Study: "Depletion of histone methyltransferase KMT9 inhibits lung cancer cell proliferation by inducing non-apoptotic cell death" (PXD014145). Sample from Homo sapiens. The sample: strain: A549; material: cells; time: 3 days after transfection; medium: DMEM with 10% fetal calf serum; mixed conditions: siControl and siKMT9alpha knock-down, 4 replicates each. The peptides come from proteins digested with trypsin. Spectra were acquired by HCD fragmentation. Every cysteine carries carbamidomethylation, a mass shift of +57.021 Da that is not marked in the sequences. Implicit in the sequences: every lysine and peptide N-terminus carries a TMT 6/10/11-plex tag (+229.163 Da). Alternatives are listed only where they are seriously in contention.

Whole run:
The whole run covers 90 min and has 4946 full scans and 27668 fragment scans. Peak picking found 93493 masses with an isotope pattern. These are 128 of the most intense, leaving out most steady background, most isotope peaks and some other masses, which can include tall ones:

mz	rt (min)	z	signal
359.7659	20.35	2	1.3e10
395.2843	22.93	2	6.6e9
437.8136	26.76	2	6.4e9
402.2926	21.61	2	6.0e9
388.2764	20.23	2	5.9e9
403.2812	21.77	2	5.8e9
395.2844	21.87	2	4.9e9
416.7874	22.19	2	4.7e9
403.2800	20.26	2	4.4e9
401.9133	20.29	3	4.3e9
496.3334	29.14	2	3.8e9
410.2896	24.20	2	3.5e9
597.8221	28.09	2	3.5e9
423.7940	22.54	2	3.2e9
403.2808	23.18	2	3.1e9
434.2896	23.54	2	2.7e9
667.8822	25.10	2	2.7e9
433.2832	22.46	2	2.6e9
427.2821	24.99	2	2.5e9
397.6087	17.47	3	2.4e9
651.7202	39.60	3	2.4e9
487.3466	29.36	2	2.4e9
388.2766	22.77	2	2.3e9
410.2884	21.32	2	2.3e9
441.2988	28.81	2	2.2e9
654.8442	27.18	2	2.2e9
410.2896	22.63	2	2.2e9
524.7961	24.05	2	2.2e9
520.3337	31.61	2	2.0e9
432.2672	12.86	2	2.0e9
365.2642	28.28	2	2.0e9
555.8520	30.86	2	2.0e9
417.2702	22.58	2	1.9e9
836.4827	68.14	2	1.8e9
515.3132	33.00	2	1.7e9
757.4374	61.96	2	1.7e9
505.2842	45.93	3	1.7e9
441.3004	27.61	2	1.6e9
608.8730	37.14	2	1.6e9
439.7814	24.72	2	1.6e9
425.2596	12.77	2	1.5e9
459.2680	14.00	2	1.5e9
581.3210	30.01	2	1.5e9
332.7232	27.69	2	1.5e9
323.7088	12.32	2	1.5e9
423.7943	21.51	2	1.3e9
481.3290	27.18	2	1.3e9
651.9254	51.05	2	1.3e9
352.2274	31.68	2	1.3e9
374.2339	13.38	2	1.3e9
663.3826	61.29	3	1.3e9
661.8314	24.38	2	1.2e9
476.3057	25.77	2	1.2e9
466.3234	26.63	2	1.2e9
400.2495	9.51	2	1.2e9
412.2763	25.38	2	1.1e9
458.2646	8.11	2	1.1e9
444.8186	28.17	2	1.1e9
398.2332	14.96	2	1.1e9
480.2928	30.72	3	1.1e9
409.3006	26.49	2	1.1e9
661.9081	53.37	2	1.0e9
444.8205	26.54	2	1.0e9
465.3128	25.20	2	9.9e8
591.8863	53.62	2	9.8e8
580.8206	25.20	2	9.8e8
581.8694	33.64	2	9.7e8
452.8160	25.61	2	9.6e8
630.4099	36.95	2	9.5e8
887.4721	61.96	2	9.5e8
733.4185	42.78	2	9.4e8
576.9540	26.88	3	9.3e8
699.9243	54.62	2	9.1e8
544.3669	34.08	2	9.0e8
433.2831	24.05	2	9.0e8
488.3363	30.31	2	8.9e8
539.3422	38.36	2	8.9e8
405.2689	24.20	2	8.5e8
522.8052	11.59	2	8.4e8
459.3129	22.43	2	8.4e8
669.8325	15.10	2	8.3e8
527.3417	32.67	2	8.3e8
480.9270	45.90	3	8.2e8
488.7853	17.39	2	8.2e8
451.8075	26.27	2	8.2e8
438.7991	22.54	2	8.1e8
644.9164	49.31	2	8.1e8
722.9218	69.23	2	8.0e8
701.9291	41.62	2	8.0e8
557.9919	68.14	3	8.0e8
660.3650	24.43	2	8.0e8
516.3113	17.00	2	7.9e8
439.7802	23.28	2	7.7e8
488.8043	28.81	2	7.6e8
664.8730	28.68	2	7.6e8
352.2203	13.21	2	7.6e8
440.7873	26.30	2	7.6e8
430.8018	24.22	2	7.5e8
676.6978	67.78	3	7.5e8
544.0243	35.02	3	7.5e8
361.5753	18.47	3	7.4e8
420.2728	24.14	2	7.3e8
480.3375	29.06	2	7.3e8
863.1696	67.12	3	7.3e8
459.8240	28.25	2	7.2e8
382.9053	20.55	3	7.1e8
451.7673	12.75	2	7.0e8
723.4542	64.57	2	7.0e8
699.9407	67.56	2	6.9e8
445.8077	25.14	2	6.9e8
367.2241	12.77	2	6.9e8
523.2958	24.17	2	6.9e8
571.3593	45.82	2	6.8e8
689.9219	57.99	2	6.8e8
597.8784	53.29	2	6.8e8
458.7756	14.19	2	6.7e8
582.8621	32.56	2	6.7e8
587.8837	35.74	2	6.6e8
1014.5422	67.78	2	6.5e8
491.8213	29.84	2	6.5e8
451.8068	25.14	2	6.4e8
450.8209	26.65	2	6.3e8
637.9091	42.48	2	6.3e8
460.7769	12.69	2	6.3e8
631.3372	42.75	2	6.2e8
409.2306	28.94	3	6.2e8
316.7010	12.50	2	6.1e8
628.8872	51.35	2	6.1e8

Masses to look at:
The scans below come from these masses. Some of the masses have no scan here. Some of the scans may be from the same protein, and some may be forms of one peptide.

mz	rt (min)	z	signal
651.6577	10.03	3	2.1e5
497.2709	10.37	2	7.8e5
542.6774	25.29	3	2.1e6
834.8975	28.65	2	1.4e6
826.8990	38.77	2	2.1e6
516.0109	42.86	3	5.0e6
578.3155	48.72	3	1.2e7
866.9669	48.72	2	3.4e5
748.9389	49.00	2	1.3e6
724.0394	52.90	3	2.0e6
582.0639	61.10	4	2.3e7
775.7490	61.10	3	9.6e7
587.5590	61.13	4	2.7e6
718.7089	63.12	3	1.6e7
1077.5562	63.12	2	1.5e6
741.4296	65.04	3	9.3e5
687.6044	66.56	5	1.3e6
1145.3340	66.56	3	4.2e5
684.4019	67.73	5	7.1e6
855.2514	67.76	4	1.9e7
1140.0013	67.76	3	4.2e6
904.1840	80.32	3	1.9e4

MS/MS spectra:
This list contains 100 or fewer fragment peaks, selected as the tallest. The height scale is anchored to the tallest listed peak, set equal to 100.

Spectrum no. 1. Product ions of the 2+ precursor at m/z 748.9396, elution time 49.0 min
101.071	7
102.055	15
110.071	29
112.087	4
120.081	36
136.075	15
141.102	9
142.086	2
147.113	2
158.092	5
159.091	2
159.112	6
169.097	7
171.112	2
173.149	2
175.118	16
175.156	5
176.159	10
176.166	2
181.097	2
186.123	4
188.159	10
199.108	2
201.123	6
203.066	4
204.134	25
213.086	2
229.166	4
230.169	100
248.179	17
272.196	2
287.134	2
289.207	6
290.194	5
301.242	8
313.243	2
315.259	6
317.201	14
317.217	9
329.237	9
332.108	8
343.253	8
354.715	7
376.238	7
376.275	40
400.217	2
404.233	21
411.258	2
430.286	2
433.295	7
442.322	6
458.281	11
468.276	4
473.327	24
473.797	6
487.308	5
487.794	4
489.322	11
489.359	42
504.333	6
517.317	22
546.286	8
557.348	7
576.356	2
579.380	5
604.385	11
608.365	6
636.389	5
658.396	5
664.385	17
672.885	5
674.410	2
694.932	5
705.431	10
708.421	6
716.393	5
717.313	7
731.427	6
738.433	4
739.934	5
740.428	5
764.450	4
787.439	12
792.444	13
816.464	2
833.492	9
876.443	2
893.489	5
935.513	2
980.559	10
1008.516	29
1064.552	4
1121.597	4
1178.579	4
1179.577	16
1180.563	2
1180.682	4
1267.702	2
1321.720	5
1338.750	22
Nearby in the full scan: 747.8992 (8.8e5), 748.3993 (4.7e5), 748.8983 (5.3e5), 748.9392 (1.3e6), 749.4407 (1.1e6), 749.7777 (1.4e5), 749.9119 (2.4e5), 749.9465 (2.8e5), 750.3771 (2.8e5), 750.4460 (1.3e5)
Peak identities: [(101.071, "immonium Q"), (120.081, "immonium F"), (230.169, "whole tag"), (289.207, "a1+"), (317.201, "b1+"), (376.238, "a2+"), (376.275, "y1+"), (404.233, "b2+"), (489.322, "a3+"), (489.359, "y2+"), (517.317, "b3+"), (604.385, "y3+"), (636.389, "a4+"), (664.385, "b4+"), (705.431, "y4+"), (739.934, "precursor-H2O++"), (740.428, "precursor-NH3++"), (764.450, "a5+"), (792.444, "b5+"), (816.464, "y5-NH3+"), (833.492, "y5+"), (893.489, "b6+"), (980.559, "y6+"), (1008.516, "b7+"), (1121.597, "b8+"), (1180.682, "y8+")]
Rank 1: SSLFQTDLK
Confidence: confident

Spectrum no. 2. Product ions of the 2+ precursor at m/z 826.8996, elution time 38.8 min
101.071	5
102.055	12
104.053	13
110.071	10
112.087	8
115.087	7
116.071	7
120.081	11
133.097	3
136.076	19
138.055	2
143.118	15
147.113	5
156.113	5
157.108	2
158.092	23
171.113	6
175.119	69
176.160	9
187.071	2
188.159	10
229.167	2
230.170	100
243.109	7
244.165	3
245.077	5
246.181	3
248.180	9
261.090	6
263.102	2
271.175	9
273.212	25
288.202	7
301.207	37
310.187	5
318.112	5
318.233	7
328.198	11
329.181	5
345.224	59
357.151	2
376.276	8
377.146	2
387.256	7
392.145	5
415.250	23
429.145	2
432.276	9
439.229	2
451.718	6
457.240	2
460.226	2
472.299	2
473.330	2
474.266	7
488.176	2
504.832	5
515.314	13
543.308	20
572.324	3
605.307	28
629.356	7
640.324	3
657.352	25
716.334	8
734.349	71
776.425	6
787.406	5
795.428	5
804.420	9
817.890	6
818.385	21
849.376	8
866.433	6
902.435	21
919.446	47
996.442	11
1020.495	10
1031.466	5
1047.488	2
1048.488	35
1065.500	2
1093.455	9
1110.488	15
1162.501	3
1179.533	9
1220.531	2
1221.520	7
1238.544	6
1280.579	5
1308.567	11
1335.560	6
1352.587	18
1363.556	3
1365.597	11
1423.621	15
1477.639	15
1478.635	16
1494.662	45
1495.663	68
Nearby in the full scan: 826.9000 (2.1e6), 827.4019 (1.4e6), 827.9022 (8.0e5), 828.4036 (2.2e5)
Peak identities: [(101.071, "immonium Q"), (102.055, "immonium E"), (104.053, "immonium M"), (112.087, "immonium R-NH3"), (120.081, "immonium F"), (143.118, "int(GI-CO)"), (157.108, "y1-H2O+"), (158.092, "y1-NH3+"), (171.113, "int(GI)"), (175.119, "y1+"), (187.071, "int(EG)"), (230.170, "whole tag"), (243.109, "int(NQ)"), (245.077, "int(DE)"), (261.090, "int(EM)"), (263.102, "int(FD)"), (271.175, "y2-NH3+"), (273.212, "a1+"), (288.202, "y2+"), (301.207, "b1+"), (318.112, "int(MEG)"), (328.198, "y3-NH3+"), (345.224, "y3+"), (357.151, "int(NQN)"), (377.146, "int(NFD)"), (387.256, "a2+"), (392.145, "int(FDE)"), (415.250, "b2+"), (457.240, "y4-NH3+"), (474.266, "y4+"), (515.314, "a3+"), (543.308, "b3+"), (605.307, "y5+"), (629.356, "a4+"), (640.324, "b4-NH3+"), (657.352, "b4+"), (716.334, "y6-H2O+"), (734.349, "y6+"), (776.425, "a5+"), (804.420, "b5+"), (817.890, "precursor-H2O++"), (818.385, "precursor-NH3++"), (849.376, "y7+"), (919.446, "b6+"), (996.442, "y8+"), (1020.495, "a7+"), (1031.466, "b7-NH3+"), (1048.488, "b7+"), (1093.455, "y9-NH3+"), (1110.488, "y9+"), (1162.501, "b8-NH3+"), (1179.533, "b8+"), (1220.531, "y10-H2O+"), (1221.520, "y10-NH3+"), (1238.544, "y10+"), (1280.579, "a9+"), (1308.567, "b9+"), (1335.560, "y11-NH3+"), (1352.587, "y11+"), (1365.597, "b10+")]
Rank 1: ANQNFDEMEGIR
Confidence: confident

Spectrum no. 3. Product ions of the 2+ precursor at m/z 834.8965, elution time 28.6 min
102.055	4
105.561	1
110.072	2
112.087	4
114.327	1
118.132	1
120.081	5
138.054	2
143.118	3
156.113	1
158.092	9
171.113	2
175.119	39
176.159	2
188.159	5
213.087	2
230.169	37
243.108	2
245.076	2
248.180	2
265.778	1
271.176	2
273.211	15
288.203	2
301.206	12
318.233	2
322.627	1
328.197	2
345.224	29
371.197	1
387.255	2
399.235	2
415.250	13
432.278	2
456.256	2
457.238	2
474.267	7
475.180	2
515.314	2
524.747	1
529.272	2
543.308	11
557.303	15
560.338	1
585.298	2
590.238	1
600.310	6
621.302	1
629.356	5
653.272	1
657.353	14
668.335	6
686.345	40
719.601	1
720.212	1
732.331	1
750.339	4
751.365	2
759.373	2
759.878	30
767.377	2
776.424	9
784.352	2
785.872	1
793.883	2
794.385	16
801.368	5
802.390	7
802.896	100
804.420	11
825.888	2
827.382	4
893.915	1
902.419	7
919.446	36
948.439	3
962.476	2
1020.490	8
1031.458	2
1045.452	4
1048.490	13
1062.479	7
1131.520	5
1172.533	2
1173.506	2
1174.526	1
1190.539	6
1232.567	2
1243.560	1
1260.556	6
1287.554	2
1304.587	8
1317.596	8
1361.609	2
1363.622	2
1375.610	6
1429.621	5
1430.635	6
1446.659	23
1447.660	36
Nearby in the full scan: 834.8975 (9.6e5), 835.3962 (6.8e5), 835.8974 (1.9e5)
Against scan 2, the neutral mass is about 15.99 Da heavier. Shared peaks include scan 2's b4+, b5+, b6+, b7+, y1+, y2+, y3+ and y4+. Moved by the same mass: scan 2's y5+ to 621.302, y6+ to 750.339.
Peak identities: [(102.055, "immonium E"), (112.087, "immonium R-NH3"), (120.081, "immonium F"), (158.092, "y1-NH3+"), (175.119, "y1+"), (230.169, "whole tag"), (271.176, "y2-NH3+"), (273.211, "a1+"), (288.203, "y2+"), (301.206, "b1+"), (328.197, "y3-NH3+"), (345.224, "y3+"), (387.255, "a2+"), (415.250, "b2+"), (456.256, "y4-H2O+"), (457.238, "y4-NH3+"), (474.267, "y4+"), (515.314, "a3+"), (543.308, "b3+"), (557.303, "y5-CH4SO+"), (621.302, "y5+"), (629.356, "a4+"), (657.353, "b4+"), (686.345, "y6-CH4SO+"), (732.331, "y6-H2O+"), (750.339, "y6+"), (776.424, "a5+"), (801.368, "y7-CH4SO+"), (802.896, "precursor-CH4SO++"), (804.420, "b5+"), (825.888, "precursor-H2O++"), (902.419, "b6-NH3+"), (919.446, "b6+"), (948.439, "y8-CH4SO+"), (1020.490, "a7+"), (1031.458, "b7-NH3+"), (1048.490, "b7+"), (1062.479, "y9-CH4SO+"), (1131.520, "b8-CH4SO+"), (1190.539, "y10-CH4SO+"), (1304.587, "y11-CH4SO+"), (1317.596, "b10-CH4SO+")]
Rank 1: ANQNFDEM[Oxidation]EGIR
Confidence: confident

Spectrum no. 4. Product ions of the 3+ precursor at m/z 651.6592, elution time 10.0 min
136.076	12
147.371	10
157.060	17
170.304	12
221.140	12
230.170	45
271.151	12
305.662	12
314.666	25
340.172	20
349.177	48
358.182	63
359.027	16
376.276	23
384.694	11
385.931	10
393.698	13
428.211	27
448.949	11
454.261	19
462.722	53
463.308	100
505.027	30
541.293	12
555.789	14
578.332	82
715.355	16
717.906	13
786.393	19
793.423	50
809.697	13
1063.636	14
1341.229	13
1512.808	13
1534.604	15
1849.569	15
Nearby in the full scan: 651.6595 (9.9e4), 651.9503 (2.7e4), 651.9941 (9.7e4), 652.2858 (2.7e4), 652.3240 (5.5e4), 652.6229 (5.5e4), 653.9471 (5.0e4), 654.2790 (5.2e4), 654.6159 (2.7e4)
Peak identities: [(230.170, "whole tag"), (271.151, "b3++"), (305.662, "b4-H2O++"), (314.666, "b4++"), (349.177, "b5-H2O++"), (358.182, "b5++"), (376.276, "y1+"), (384.694, "b6-H2O++"), (393.698, "b6++"), (428.211, "b7-H2O++"), (454.261, "b2+"), (463.308, "y2+"), (541.293, "b3+"), (578.332, "y3+"), (715.355, "b5+"), (786.393, "b6+"), (793.423, "y5+")]
Rank 1: SHSSSASSAESQDSK
Confidence: confident

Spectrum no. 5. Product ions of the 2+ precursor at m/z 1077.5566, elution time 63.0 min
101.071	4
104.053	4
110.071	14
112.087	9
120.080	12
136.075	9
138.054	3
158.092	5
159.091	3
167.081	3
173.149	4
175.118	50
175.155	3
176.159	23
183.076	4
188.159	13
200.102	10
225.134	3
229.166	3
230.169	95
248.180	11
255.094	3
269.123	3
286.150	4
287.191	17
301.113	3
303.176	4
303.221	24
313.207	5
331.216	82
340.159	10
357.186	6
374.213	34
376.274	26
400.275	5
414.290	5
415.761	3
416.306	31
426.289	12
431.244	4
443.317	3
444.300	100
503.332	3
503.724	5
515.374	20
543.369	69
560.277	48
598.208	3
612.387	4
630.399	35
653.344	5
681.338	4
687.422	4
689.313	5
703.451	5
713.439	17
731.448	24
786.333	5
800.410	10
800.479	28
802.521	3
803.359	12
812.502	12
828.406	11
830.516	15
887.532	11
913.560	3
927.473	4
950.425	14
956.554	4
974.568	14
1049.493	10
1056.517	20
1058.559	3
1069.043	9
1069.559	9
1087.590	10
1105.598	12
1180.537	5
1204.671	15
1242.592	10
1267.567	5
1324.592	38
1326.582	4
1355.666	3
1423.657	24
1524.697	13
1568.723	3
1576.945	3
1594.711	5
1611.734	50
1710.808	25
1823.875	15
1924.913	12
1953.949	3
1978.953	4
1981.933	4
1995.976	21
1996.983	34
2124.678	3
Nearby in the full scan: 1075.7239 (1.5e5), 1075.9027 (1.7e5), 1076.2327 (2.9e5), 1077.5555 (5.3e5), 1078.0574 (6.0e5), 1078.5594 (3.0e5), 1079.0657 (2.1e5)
Peak identities: [(101.071, "immonium Q"), (104.053, "immonium M"), (112.087, "immonium R-NH3"), (120.080, "immonium F"), (158.092, "y1-NH3+"), (175.118, "y1+"), (200.102, "int(AQ)"), (230.169, "whole tag"), (286.150, "y2-NH3+"), (301.113, "int(NEG)"), (303.176, "y2+"), (303.221, "a1+"), (331.216, "b1+"), (357.186, "y3-NH3+"), (374.213, "y3+"), (416.306, "a2+"), (426.289, "b2-H2O+"), (444.300, "b2+"), (515.374, "a3+"), (543.369, "b3+"), (560.277, "y5+"), (612.387, "b4-H2O+"), (630.399, "b4+"), (689.313, "y6+"), (703.451, "a5+"), (713.439, "b5-H2O+"), (731.448, "b5+"), (786.333, "y7-NH3+"), (802.521, "a6+"), (803.359, "y7+"), (812.502, "b6-H2O+"), (830.516, "b6+"), (887.532, "b7+"), (950.425, "y8+"), (956.554, "b8-H2O+"), (974.568, "b8+"), (1049.493, "y9+"), (1069.043, "precursor-NH3++"), (1087.590, "b9-H2O+"), (1105.598, "b9+"), (1180.537, "y10+"), (1204.671, "b10+"), (1267.567, "y11+"), (1324.592, "y12+"), (1423.657, "y13+"), (1524.697, "y14+"), (1594.711, "y15-NH3+"), (1611.734, "y15+"), (1710.808, "y16+"), (1823.875, "y17+")]
Rank 1: TLVSTVGSMVFNEGEAQR
Confidence: confident
Likely interfering peptide: NSSYFVEWIPNNVK [z=2] - y1+ 376.274, b2+ 431.244, b4+ 681.338, y5+ 800.479, b5+ 828.406, y6+ 913.560, b6+ 927.473, b7+ 1056.517, b8+ 1242.592

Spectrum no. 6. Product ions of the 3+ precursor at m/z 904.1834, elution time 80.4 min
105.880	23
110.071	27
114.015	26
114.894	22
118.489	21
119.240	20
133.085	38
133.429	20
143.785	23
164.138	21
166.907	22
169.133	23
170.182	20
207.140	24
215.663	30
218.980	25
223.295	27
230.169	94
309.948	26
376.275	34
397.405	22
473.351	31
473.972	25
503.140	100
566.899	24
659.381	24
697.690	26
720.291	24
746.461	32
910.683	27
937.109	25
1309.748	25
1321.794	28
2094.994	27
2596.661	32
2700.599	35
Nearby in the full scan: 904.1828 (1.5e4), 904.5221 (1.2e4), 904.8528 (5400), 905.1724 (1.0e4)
Peak identities: none made
Rank 1: unknown

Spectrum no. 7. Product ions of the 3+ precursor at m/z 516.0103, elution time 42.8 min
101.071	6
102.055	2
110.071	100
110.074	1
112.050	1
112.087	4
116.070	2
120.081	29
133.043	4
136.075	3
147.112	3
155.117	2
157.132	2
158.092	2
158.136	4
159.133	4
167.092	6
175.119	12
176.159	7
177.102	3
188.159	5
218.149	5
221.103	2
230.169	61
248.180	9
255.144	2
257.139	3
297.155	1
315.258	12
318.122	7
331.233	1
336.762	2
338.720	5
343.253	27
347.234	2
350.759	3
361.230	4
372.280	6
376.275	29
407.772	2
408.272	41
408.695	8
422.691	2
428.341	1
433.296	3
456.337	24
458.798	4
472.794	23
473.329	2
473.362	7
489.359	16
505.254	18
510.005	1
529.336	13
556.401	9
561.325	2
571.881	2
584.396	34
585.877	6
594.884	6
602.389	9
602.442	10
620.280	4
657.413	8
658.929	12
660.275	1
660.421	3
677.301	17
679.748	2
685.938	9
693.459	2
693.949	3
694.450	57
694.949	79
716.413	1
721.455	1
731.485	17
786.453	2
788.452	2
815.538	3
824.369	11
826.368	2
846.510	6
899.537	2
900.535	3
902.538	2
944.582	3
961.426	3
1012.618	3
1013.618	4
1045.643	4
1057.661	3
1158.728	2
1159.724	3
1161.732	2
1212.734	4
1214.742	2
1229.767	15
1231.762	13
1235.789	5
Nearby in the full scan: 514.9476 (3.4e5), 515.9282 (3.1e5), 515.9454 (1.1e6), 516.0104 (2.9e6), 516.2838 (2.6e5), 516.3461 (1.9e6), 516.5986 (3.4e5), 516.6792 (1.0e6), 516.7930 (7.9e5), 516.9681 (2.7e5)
Peak identities: [(102.055, "immonium E"), (230.169, "whole tag"), (315.258, "a1+"), (343.253, "b1+"), (350.759, "b2++"), (376.275, "y1+"), (408.272, "b3++"), (472.794, "b4++"), (489.359, "y2+"), (510.005, "precursor-H2O+++"), (529.336, "b5++"), (585.877, "b6++"), (602.389, "y6++"), (602.442, "y3+"), (731.485, "y4+"), (815.538, "b3+"), (846.510, "y5+"), (944.582, "b4+"), (1057.661, "b5+")]
Rank 1: LKDELLK
Confidence: confident

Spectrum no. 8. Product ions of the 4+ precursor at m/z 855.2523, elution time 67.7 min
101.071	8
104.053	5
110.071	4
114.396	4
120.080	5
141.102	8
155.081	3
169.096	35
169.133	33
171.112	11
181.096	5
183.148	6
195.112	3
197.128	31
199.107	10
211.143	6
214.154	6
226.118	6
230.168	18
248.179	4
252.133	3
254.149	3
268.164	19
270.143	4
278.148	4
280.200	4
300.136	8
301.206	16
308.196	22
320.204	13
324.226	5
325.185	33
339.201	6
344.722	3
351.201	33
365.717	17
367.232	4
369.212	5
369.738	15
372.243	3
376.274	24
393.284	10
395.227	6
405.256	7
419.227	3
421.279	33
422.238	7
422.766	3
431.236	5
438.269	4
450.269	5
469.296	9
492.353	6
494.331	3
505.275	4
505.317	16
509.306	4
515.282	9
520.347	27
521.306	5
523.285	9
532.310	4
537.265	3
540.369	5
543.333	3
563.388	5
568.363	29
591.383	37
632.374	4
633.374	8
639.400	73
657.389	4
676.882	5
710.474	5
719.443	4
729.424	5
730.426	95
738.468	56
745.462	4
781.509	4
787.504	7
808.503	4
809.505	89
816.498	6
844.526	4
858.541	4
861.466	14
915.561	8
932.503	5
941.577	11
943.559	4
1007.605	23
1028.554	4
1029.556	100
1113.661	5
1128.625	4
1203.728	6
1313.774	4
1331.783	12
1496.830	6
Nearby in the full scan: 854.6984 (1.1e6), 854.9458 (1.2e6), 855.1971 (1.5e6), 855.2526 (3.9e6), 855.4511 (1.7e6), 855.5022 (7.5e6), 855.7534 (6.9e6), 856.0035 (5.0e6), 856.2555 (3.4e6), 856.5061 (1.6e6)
Peak identities: [(101.071, "immonium Q"), (104.053, "immonium M"), (141.102, "int(PA-CO)"), (169.096, "int(PA)"), (169.133, "int(PV-CO)"), (171.112, "int(AV)"), (181.096, "int(PT-H2O)"), (183.148, "int(PI-CO)"), (195.112, "int(PP)"), (197.128, "int(PV)"), (199.107, "int(PT)"), (211.143, "int(PI)"), (226.118, "int(QP)"), (230.168, "whole tag"), (252.133, "int(APT-H2O)"), (268.164, "int(PAV)"), (270.143, "int(APT)"), (300.136, "int(PAM)"), (301.206, "b1+"), (308.196, "int(PPI)"), (324.226, "int(PII)"), (325.185, "int(PVQ)"), (339.201, "int(PAVA)"), (365.717, "y4++"), (367.232, "int(VAPV)"), (369.212, "int(VAPT)"), (376.274, "y1+"), (395.227, "int(PTPV)"), (421.279, "int(PPII)"), (422.238, "int(PVQP)"), (431.236, "y5++"), (438.269, "int(PAVAV)"), (469.296, "b3+"), (494.331, "int(PIIVA)"), (505.317, "y2+"), (509.306, "int(PAVAVA)"), (515.282, "y7++"), (520.347, "int(PPIIV)"), (523.285, "int(PTPVQ)"), (540.369, "a4+"), (568.363, "b4+"), (591.383, "int(PPIIVA)"), (632.374, "int(PVQPPI)"), (633.374, "y3+"), (639.400, "b5+"), (710.474, "a6+"), (730.426, "y4+"), (738.468, "b6+"), (781.509, "a7+"), (809.505, "b7+"), (861.466, "y5+"), (932.503, "y6+"), (1007.605, "b9+"), (1029.556, "y7+"), (1128.625, "y8+"), (1203.728, "b11+"), (1313.774, "b12-H2O+"), (1331.783, "b12+"), (1496.830, "y12+")]
Rank 1: APAVAVAPTPVQPPIIVAPVATVPAMPQEK
Confidence: confident

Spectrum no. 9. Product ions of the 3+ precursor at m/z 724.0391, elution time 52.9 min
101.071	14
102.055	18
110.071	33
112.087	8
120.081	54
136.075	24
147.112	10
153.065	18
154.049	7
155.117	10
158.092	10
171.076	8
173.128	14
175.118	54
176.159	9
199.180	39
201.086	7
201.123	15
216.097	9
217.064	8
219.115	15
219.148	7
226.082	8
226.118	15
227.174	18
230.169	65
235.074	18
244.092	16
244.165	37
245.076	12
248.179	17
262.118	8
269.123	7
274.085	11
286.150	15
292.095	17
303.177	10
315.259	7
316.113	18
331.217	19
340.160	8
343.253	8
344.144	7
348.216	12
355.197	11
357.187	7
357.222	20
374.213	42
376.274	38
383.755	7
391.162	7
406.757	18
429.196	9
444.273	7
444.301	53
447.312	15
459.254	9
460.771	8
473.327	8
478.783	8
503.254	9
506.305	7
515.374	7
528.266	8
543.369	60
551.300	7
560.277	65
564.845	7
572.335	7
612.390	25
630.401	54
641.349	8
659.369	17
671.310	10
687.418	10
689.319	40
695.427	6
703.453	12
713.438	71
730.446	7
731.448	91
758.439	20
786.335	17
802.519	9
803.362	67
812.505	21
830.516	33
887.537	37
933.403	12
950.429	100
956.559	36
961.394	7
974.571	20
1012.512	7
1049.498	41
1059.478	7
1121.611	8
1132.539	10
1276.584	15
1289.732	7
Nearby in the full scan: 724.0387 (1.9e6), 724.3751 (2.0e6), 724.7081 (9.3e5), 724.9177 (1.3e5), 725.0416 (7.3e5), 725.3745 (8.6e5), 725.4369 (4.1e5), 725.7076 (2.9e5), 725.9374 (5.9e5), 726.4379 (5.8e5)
Relative to scan 5, this peptide measures about 16.00 Da heavier. The peaks in common include scan 5's y1+, y2+, y3+, y5+, y6+, y7+, y8+ and y9+. Moved by the same mass: that scan's b9+ to 1121.611.
Peak identities: [(101.071, "immonium Q"), (102.055, "immonium E"), (112.087, "immonium R-NH3"), (120.081, "immonium F"), (158.092, "y1-NH3+"), (173.128, "int(TV-CO)"), (175.118, "y1+"), (201.086, "int(EA)"), (201.123, "int(TV)"), (216.097, "int(NE-CO)"), (217.064, "int(SM[Oxidation]-H2O)"), (226.082, "int(NE-H2O)"), (230.169, "whole tag"), (235.074, "int(SM[Oxidation])"), (244.092, "int(NE)"), (262.118, "int(FN)"), (274.085, "int(GSM[Oxidation]-H2O)"), (286.150, "y2-NH3+"), (292.095, "int(GSM[Oxidation])"), (303.177, "y2+"), (316.113, "int(EGE)"), (331.217, "b1+"), (357.187, "y3-NH3+"), (374.213, "y3+"), (391.162, "int(FNE)"), (444.301, "b2+"), (503.254, "y4+"), (515.374, "a3+"), (543.369, "b3+"), (560.277, "y5+"), (612.390, "b4-H2O+"), (630.401, "b4+"), (671.310, "y6-H2O+"), (689.319, "y6+"), (703.453, "a5+"), (713.438, "b5-H2O+"), (731.448, "b5+"), (786.335, "y7-NH3+"), (802.519, "a6+"), (803.362, "y7+"), (812.505, "b6-H2O+"), (830.516, "b6+"), (887.537, "b7+"), (933.403, "y8-NH3+"), (950.429, "y8+"), (956.559, "b8-H2O+"), (974.571, "b8+"), (1049.498, "y9+"), (1121.611, "b9+"), (1132.539, "y10-CH4SO+"), (1276.584, "y12-CH4SO+")]
Rank 1: TLVSTVGSM[Oxidation]VFNEGEAQR
Confidence: confident

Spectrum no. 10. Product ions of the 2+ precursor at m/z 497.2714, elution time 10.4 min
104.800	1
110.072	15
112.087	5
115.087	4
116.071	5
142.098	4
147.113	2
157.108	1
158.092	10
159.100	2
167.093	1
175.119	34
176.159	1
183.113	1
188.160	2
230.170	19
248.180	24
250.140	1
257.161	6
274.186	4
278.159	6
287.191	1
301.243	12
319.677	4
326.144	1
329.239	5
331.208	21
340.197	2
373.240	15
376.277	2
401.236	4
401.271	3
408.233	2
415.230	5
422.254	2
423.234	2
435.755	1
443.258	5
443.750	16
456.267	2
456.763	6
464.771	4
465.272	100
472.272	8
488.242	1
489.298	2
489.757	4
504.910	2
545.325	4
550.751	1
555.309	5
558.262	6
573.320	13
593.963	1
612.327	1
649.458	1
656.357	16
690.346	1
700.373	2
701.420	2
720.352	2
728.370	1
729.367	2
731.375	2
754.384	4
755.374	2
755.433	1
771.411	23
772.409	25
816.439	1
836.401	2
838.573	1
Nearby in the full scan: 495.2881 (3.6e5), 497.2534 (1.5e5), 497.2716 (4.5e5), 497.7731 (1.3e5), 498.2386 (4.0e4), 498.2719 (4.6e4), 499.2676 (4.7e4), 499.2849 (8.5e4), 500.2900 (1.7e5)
Peak identities: [(112.087, "immonium R-NH3"), (157.108, "y1-H2O+"), (158.092, "y1-NH3+"), (175.119, "y1+"), (230.170, "whole tag"), (257.161, "y2-NH3+"), (274.186, "y2+"), (287.191, "b1+"), (373.240, "a2+"), (401.236, "b2+"), (465.272, "precursor-CH4SO++"), (472.272, "b3+"), (545.325, "a4+"), (555.309, "b4-H2O+"), (573.320, "b4+"), (656.357, "b5-CH4SO+"), (720.352, "b5+")]
Rank 1: GNATM[Oxidation]VR
Confidence: confident

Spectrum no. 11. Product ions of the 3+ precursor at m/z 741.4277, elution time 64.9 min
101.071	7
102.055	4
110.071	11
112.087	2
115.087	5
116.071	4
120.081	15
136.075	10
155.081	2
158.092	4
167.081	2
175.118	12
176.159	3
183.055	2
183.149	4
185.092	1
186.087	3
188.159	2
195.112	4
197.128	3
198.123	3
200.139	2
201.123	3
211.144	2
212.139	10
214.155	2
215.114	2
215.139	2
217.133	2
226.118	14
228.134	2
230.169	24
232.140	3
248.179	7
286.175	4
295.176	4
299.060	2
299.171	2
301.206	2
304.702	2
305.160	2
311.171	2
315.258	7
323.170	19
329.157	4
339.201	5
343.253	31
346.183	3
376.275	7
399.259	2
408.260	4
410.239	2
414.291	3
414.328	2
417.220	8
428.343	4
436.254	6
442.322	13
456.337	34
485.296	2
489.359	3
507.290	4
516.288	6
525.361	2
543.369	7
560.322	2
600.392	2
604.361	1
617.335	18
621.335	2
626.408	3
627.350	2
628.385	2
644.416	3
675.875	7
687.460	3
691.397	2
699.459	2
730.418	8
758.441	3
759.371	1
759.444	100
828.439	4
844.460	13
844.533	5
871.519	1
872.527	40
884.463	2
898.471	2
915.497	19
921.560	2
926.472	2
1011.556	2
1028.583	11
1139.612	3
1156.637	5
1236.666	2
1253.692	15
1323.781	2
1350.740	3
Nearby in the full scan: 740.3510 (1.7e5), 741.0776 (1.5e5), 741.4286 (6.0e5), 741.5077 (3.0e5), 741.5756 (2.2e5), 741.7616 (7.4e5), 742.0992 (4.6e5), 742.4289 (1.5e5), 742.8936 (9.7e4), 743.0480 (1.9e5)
Peak identities: [(101.071, "immonium Q"), (112.087, "immonium R-NH3"), (158.092, "y1-NH3+"), (175.118, "y1+"), (183.149, "int(LP-CO)"), (186.087, "int(AN)"), (195.112, "int(PP)"), (197.128, "int(LT-H2O)"), (198.123, "int(PQ-CO)"), (200.139, "int(NL-CO)"), (201.123, "int(VT)"), (211.144, "int(LP)"), (215.114, "y2-NH3+"), (215.139, "int(LT)"), (226.118, "int(PQ)"), (228.134, "int(NL)"), (230.169, "whole tag"), (232.140, "y2+"), (299.171, "int(LAN)"), (315.258, "a1+"), (323.170, "int(PPQ)"), (329.157, "y3-NH3+"), (339.201, "int(PQL)"), (343.253, "b1+"), (346.183, "y3+"), (410.239, "int(PQLA)"), (414.328, "a2+"), (417.220, "y4+"), (436.254, "int(LPPQ)"), (442.322, "b2+"), (507.290, "int(PPQLA)"), (516.288, "y5+"), (525.361, "b3-H2O+"), (543.369, "b3+"), (617.335, "y6+"), (621.335, "int(PPQLAN)"), (626.408, "b4-H2O+"), (627.350, "y12++"), (644.416, "b4+"), (675.875, "y13++"), (730.418, "y7+"), (759.444, "b5+"), (844.460, "y8+"), (844.533, "a6+"), (872.527, "b6+"), (898.471, "y9-NH3+"), (915.497, "y9+"), (1011.556, "y10-NH3+"), (1028.583, "y10+"), (1139.612, "y11-NH3+"), (1156.637, "y11+"), (1236.666, "y12-NH3+"), (1253.692, "y12+"), (1350.740, "y13+")]
Rank 1: LVTTDLPPQLANLTVANGR
Confidence: confident

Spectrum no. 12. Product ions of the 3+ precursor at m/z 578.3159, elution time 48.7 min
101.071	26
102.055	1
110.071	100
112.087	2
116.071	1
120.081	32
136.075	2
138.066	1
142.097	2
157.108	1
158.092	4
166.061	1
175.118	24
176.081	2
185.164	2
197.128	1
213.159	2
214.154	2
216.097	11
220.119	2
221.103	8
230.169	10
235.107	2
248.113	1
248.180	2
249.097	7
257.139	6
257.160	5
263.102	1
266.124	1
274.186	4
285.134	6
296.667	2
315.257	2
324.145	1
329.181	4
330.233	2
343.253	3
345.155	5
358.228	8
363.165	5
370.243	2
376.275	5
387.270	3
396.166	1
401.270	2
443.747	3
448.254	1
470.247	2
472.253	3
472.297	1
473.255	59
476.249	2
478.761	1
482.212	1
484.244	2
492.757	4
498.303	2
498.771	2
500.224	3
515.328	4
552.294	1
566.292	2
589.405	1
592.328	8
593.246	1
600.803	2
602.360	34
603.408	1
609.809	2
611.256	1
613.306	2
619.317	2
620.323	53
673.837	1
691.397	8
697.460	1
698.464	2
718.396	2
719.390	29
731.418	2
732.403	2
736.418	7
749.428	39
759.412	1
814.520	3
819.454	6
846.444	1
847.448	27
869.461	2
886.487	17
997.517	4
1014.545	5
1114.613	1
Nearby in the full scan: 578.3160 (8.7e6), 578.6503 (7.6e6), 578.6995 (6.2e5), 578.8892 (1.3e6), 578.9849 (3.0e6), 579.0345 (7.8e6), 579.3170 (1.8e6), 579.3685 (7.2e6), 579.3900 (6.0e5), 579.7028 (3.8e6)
Peak identities: [(101.071, "immonium Q"), (110.071, "immonium H"), (112.087, "immonium R-NH3"), (120.081, "immonium F"), (157.108, "y1-H2O+"), (158.092, "y1-NH3+"), (175.118, "y1+"), (185.164, "int(IV-CO)"), (213.159, "int(IV)"), (216.097, "int(SQ)"), (230.169, "whole tag"), (235.107, "int(FS)"), (257.139, "int(HF-CO)"), (257.160, "y2-NH3+"), (263.102, "int(DF)"), (266.124, "int(QH)"), (274.186, "y2+"), (285.134, "int(HF)"), (329.181, "int(SQI)"), (330.233, "a1+"), (345.155, "int(FSQ-H2O)"), (358.228, "b1+"), (363.165, "int(FSQ)"), (370.243, "y3-NH3+"), (387.270, "y3+"), (443.747, "y7++"), (473.255, "b2+"), (476.249, "int(FSQI)"), (484.244, "b6-NH3++"), (492.757, "b6++"), (498.303, "y4-NH3+"), (498.771, "y8-H2O++"), (500.224, "int(QHFS)"), (515.328, "y4+"), (566.292, "b7++"), (592.328, "a3+"), (600.803, "b8-H2O++"), (602.360, "y5+"), (609.809, "b8++"), (620.323, "b3+"), (673.837, "b9++"), (691.397, "a4+"), (719.390, "b4+"), (731.418, "y6-H2O+"), (732.403, "y6-NH3+"), (749.428, "y6+"), (819.454, "a5+"), (847.448, "b5+"), (869.461, "y7-NH3+"), (886.487, "y7+"), (997.517, "y8-NH3+"), (1014.545, "y8+")]
Rank 1: QDFVQHFSQIVR
Confidence: confident

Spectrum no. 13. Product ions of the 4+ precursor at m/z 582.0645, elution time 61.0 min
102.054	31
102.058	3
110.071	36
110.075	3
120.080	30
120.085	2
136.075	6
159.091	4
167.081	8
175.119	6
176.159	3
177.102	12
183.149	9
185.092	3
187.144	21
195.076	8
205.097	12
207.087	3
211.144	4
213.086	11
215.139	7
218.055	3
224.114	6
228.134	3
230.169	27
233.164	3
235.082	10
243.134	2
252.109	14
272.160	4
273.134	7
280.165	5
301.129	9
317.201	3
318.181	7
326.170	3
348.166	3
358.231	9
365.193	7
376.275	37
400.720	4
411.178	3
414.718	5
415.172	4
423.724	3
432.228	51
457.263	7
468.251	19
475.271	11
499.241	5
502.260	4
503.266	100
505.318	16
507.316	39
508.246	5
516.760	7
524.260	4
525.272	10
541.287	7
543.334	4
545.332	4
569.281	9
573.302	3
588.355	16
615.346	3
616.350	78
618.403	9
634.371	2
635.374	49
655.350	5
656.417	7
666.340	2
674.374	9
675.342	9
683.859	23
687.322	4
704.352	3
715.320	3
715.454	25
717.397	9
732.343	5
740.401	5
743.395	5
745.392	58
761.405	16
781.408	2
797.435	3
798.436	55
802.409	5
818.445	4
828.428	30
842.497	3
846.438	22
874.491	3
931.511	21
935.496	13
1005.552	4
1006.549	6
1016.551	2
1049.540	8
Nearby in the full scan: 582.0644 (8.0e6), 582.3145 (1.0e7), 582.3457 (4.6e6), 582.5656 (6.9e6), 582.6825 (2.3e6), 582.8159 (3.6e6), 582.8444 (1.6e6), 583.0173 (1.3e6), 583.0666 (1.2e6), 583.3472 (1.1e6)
Peak identities: [(102.054, "immonium E"), (110.071, "immonium H"), (120.080, "immonium F"), (136.075, "immonium Y"), (177.102, "int(GF-CO)"), (187.144, "int(TL-CO)"), (205.097, "int(GF)"), (215.139, "int(TL)"), (224.114, "int(NH-CO)"), (228.134, "int(LN)"), (230.169, "whole tag"), (243.134, "int(LE)"), (252.109, "int(NH)"), (272.160, "int(TLG)"), (273.134, "int(HY-CO)"), (301.129, "int(HY)"), (317.201, "b1+"), (318.181, "int(LGF)"), (365.193, "int(LNH)"), (376.275, "y1+"), (415.172, "int(NHY)"), (432.228, "b2+"), (457.263, "int(LETL)"), (468.251, "y5++"), (475.271, "a3+"), (503.266, "b3+"), (507.316, "y2+"), (516.760, "y6-NH3++"), (525.272, "y6++"), (573.302, "y7-NH3++"), (588.355, "a4+"), (616.350, "b4+"), (635.374, "y3+"), (655.350, "y8++"), (675.342, "y9-NH3++"), (683.859, "y9++"), (717.397, "a5+"), (740.401, "y10++"), (745.392, "b5+"), (781.408, "y4-NH3+"), (798.436, "y4+"), (818.445, "a6+"), (828.428, "b6-H2O+"), (846.438, "b6+"), (935.496, "y5+"), (1016.551, "b8+"), (1049.540, "y6+")]
Rank 1: SDALETLGFLNHYQMK
Confidence: confident

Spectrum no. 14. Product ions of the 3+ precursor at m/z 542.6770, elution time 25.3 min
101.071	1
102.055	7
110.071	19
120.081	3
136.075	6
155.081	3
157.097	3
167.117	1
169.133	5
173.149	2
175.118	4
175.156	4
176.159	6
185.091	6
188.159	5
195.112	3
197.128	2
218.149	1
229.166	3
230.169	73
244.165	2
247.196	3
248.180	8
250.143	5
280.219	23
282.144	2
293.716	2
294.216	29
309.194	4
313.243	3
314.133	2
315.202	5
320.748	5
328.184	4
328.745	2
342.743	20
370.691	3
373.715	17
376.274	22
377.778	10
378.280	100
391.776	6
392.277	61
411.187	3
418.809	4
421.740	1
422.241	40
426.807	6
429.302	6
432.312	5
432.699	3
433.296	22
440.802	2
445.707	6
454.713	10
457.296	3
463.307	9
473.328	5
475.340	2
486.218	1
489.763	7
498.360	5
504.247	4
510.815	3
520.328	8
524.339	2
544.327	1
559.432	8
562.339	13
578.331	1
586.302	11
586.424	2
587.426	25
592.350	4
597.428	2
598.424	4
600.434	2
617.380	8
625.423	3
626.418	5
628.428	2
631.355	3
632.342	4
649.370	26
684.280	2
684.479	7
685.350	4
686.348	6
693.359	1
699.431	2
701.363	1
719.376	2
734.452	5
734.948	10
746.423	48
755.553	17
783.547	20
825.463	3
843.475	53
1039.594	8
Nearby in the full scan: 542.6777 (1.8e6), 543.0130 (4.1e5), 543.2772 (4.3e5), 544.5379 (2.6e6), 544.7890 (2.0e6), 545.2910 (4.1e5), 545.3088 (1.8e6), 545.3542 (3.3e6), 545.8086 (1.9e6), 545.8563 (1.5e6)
Peak identities: [(102.055, "immonium E"), (157.097, "int(PS-CO)"), (167.117, "int(PP-CO)"), (169.133, "int(PV-CO)"), (185.091, "int(PS)"), (195.112, "int(PP)"), (197.128, "int(PV)"), (230.169, "whole tag"), (282.144, "int(PPS)"), (294.216, "b1++"), (314.133, "int(PSE)"), (342.743, "b2++"), (373.715, "y5++"), (376.274, "y1+"), (392.277, "b3++"), (411.187, "int(PPSE)"), (422.241, "y6++"), (433.296, "y2+"), (440.802, "b4++"), (544.327, "y3-H2O+"), (559.432, "a1+"), (562.339, "y3+"), (587.426, "b1+"), (631.355, "y4-H2O+"), (632.342, "y4-NH3+"), (649.370, "y4+"), (684.479, "b2+"), (746.423, "y5+"), (755.553, "a3+"), (783.547, "b3+"), (825.463, "y6-H2O+"), (843.475, "y6+"), (1039.594, "y8+")]
Rank 1: KPVPPSEGK
Confidence: confident

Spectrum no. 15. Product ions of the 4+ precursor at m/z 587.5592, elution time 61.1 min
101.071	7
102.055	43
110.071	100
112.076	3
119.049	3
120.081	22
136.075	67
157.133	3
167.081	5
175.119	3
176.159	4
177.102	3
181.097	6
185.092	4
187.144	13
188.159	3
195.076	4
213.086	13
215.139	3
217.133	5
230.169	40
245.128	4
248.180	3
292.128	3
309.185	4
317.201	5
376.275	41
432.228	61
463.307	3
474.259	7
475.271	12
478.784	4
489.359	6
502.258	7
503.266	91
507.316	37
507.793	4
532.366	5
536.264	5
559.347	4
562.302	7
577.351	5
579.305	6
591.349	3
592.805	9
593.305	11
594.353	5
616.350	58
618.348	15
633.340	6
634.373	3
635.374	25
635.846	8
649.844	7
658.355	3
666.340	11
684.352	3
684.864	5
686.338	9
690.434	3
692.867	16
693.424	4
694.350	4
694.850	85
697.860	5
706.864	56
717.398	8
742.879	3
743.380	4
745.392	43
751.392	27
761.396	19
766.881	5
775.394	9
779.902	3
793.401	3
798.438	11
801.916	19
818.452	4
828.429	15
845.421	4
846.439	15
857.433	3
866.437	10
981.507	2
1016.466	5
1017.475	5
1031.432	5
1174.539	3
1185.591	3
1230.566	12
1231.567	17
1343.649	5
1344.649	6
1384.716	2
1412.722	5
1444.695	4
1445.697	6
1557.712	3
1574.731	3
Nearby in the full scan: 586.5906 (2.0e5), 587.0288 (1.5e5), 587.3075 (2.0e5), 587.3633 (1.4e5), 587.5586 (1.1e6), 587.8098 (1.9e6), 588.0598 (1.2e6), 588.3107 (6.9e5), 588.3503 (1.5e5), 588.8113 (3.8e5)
Peak identities: none made
Rank 1: not identified

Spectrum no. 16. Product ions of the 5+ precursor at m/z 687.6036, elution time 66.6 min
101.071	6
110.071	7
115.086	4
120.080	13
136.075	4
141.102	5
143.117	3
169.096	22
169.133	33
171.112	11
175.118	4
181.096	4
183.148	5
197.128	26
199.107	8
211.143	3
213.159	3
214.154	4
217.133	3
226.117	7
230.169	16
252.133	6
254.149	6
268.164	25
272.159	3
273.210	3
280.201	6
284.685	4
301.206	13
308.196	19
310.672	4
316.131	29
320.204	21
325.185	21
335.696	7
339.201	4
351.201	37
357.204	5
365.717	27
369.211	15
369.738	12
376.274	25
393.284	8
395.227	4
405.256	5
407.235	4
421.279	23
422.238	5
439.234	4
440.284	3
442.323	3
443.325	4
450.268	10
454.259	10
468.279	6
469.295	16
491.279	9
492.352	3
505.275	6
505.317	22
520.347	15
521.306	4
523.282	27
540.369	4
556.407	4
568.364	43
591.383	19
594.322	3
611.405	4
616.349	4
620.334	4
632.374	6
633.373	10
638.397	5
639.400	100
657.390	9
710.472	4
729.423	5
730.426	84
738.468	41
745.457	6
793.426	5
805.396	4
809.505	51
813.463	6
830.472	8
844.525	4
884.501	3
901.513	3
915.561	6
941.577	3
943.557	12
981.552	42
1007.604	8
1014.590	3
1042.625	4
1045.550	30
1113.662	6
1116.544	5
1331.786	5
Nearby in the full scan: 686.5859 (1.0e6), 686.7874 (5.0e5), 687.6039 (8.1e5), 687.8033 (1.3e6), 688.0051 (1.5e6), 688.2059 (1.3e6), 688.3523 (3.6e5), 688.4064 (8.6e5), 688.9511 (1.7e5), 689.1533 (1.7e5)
Against scan 8, the neutral mass is about 16.00 Da heavier. Shared peaks include that scan's b7+, b9+, b12+, y1+, y2+, y3+, y4+ and y4++. Moved by the same mass, divided by the ion's charge: scan 8's y5++ to 439.234, y7+ to 1045.550, y7++ to 523.282.
Peak identities: [(101.071, "immonium Q"), (141.102, "int(PA-CO)"), (143.117, "int(AV-CO)"), (169.096, "int(PA)"), (169.133, "int(PV-CO)"), (171.112, "int(AV)"), (181.096, "int(PT-H2O)"), (183.148, "int(PI-CO)"), (197.128, "int(PV)"), (199.107, "int(PT)"), (211.143, "int(PI)"), (213.159, "int(IV)"), (226.117, "int(QP)"), (230.169, "whole tag"), (254.149, "int(VAT-H2O)"), (268.164, "int(PAV)"), (272.159, "int(VAT)"), (273.210, "a1+"), (301.206, "b1+"), (308.196, "int(PPI)"), (316.131, "int(PAM[Oxidation])"), (325.185, "int(PVQ)"), (339.201, "int(PAVA)"), (357.204, "y4-NH3++"), (365.717, "y4++"), (369.211, "int(VAPT)"), (376.274, "y1+"), (395.227, "int(PTPV)"), (407.235, "y5-CH4SO++"), (421.279, "int(PPII)"), (422.238, "int(PVQP)"), (439.234, "y5++"), (468.279, "int(PVATV)"), (469.295, "b3+"), (491.279, "y7-CH4SO++"), (505.317, "y2+"), (520.347, "int(PPIIV)"), (523.282, "y7++"), (540.369, "a4+"), (568.364, "b4+"), (591.383, "int(PPIIVA)"), (611.405, "a5+"), (616.349, "y3-NH3+"), (620.334, "int(PTPVQP)"), (632.374, "int(PVQPPI)"), (633.373, "y3+"), (639.400, "b5+"), (710.472, "a6+"), (730.426, "y4+"), (738.468, "b6+"), (809.505, "b7+"), (813.463, "y5-CH4SO+"), (884.501, "y6-CH4SO+"), (981.552, "y7-CH4SO+"), (1007.604, "b9+"), (1045.550, "y7+"), (1331.786, "b12+")]
Rank 1: APAVAVAPTPVQPPIIVAPVATVPAM[Oxidation]PQEK
Confidence: probable

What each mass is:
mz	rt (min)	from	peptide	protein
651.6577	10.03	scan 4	SHSSSASSAESQDSK	RBBP6
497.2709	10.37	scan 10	GNATM[Oxidation]VR	KIDINS220
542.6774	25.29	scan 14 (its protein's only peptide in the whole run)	KPVPPSEGK	BCL2L13 (rests on one peptide)
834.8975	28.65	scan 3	ANQNFDEM[Oxidation]EGIR	KIDINS220
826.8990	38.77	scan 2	ANQNFDEMEGIR	KIDINS220
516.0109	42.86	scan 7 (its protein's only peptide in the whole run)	LKDELLK	GLMN (rests on one peptide)
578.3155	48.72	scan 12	QDFVQHFSQIVR	FDPS
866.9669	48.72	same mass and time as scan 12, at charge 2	QDFVQHFSQIVR	FDPS
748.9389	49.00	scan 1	SSLFQTDLK	KIDINS220
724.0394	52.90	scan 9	TLVSTVGSM[Oxidation]VFNEGEAQR	RRBP1
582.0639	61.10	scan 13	SDALETLGFLNHYQMK	HNRNPL
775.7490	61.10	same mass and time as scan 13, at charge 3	SDALETLGFLNHYQMK	HNRNPL
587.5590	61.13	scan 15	not assigned	-
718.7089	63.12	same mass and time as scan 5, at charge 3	TLVSTVGSMVFNEGEAQR	RRBP1
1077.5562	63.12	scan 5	TLVSTVGSMVFNEGEAQR	RRBP1
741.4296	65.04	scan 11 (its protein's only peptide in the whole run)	LVTTDLPPQLANLTVANGR	MED14 (rests on one peptide)
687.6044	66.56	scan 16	APAVAVAPTPVQPPIIVAPVATVPAM[Oxidation]PQEK	RRBP1
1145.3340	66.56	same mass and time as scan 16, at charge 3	APAVAVAPTPVQPPIIVAPVATVPAM[Oxidation]PQEK	RRBP1
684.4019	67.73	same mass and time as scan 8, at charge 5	APAVAVAPTPVQPPIIVAPVATVPAMPQEK	RRBP1
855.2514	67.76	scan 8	APAVAVAPTPVQPPIIVAPVATVPAMPQEK	RRBP1
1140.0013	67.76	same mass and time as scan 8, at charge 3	APAVAVAPTPVQPPIIVAPVATVPAMPQEK	RRBP1
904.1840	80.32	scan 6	not assigned	-

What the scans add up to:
- Scans 1, 2, 3 and 10: 3 peptides of Kinase D-interacting substrate of 220 kDa (KIDINS220, Q9ULH0). These scans cover residues 313-319, 1500-1508 and 1695-1706 of its 1771 residues.
- Scans 5, 8, 9 and 16: 2 peptides of Ribosome-binding protein 1 (RRBP1, Q9P2E9). These scans cover residues 102-131 and 652-669 of its 1410 residues.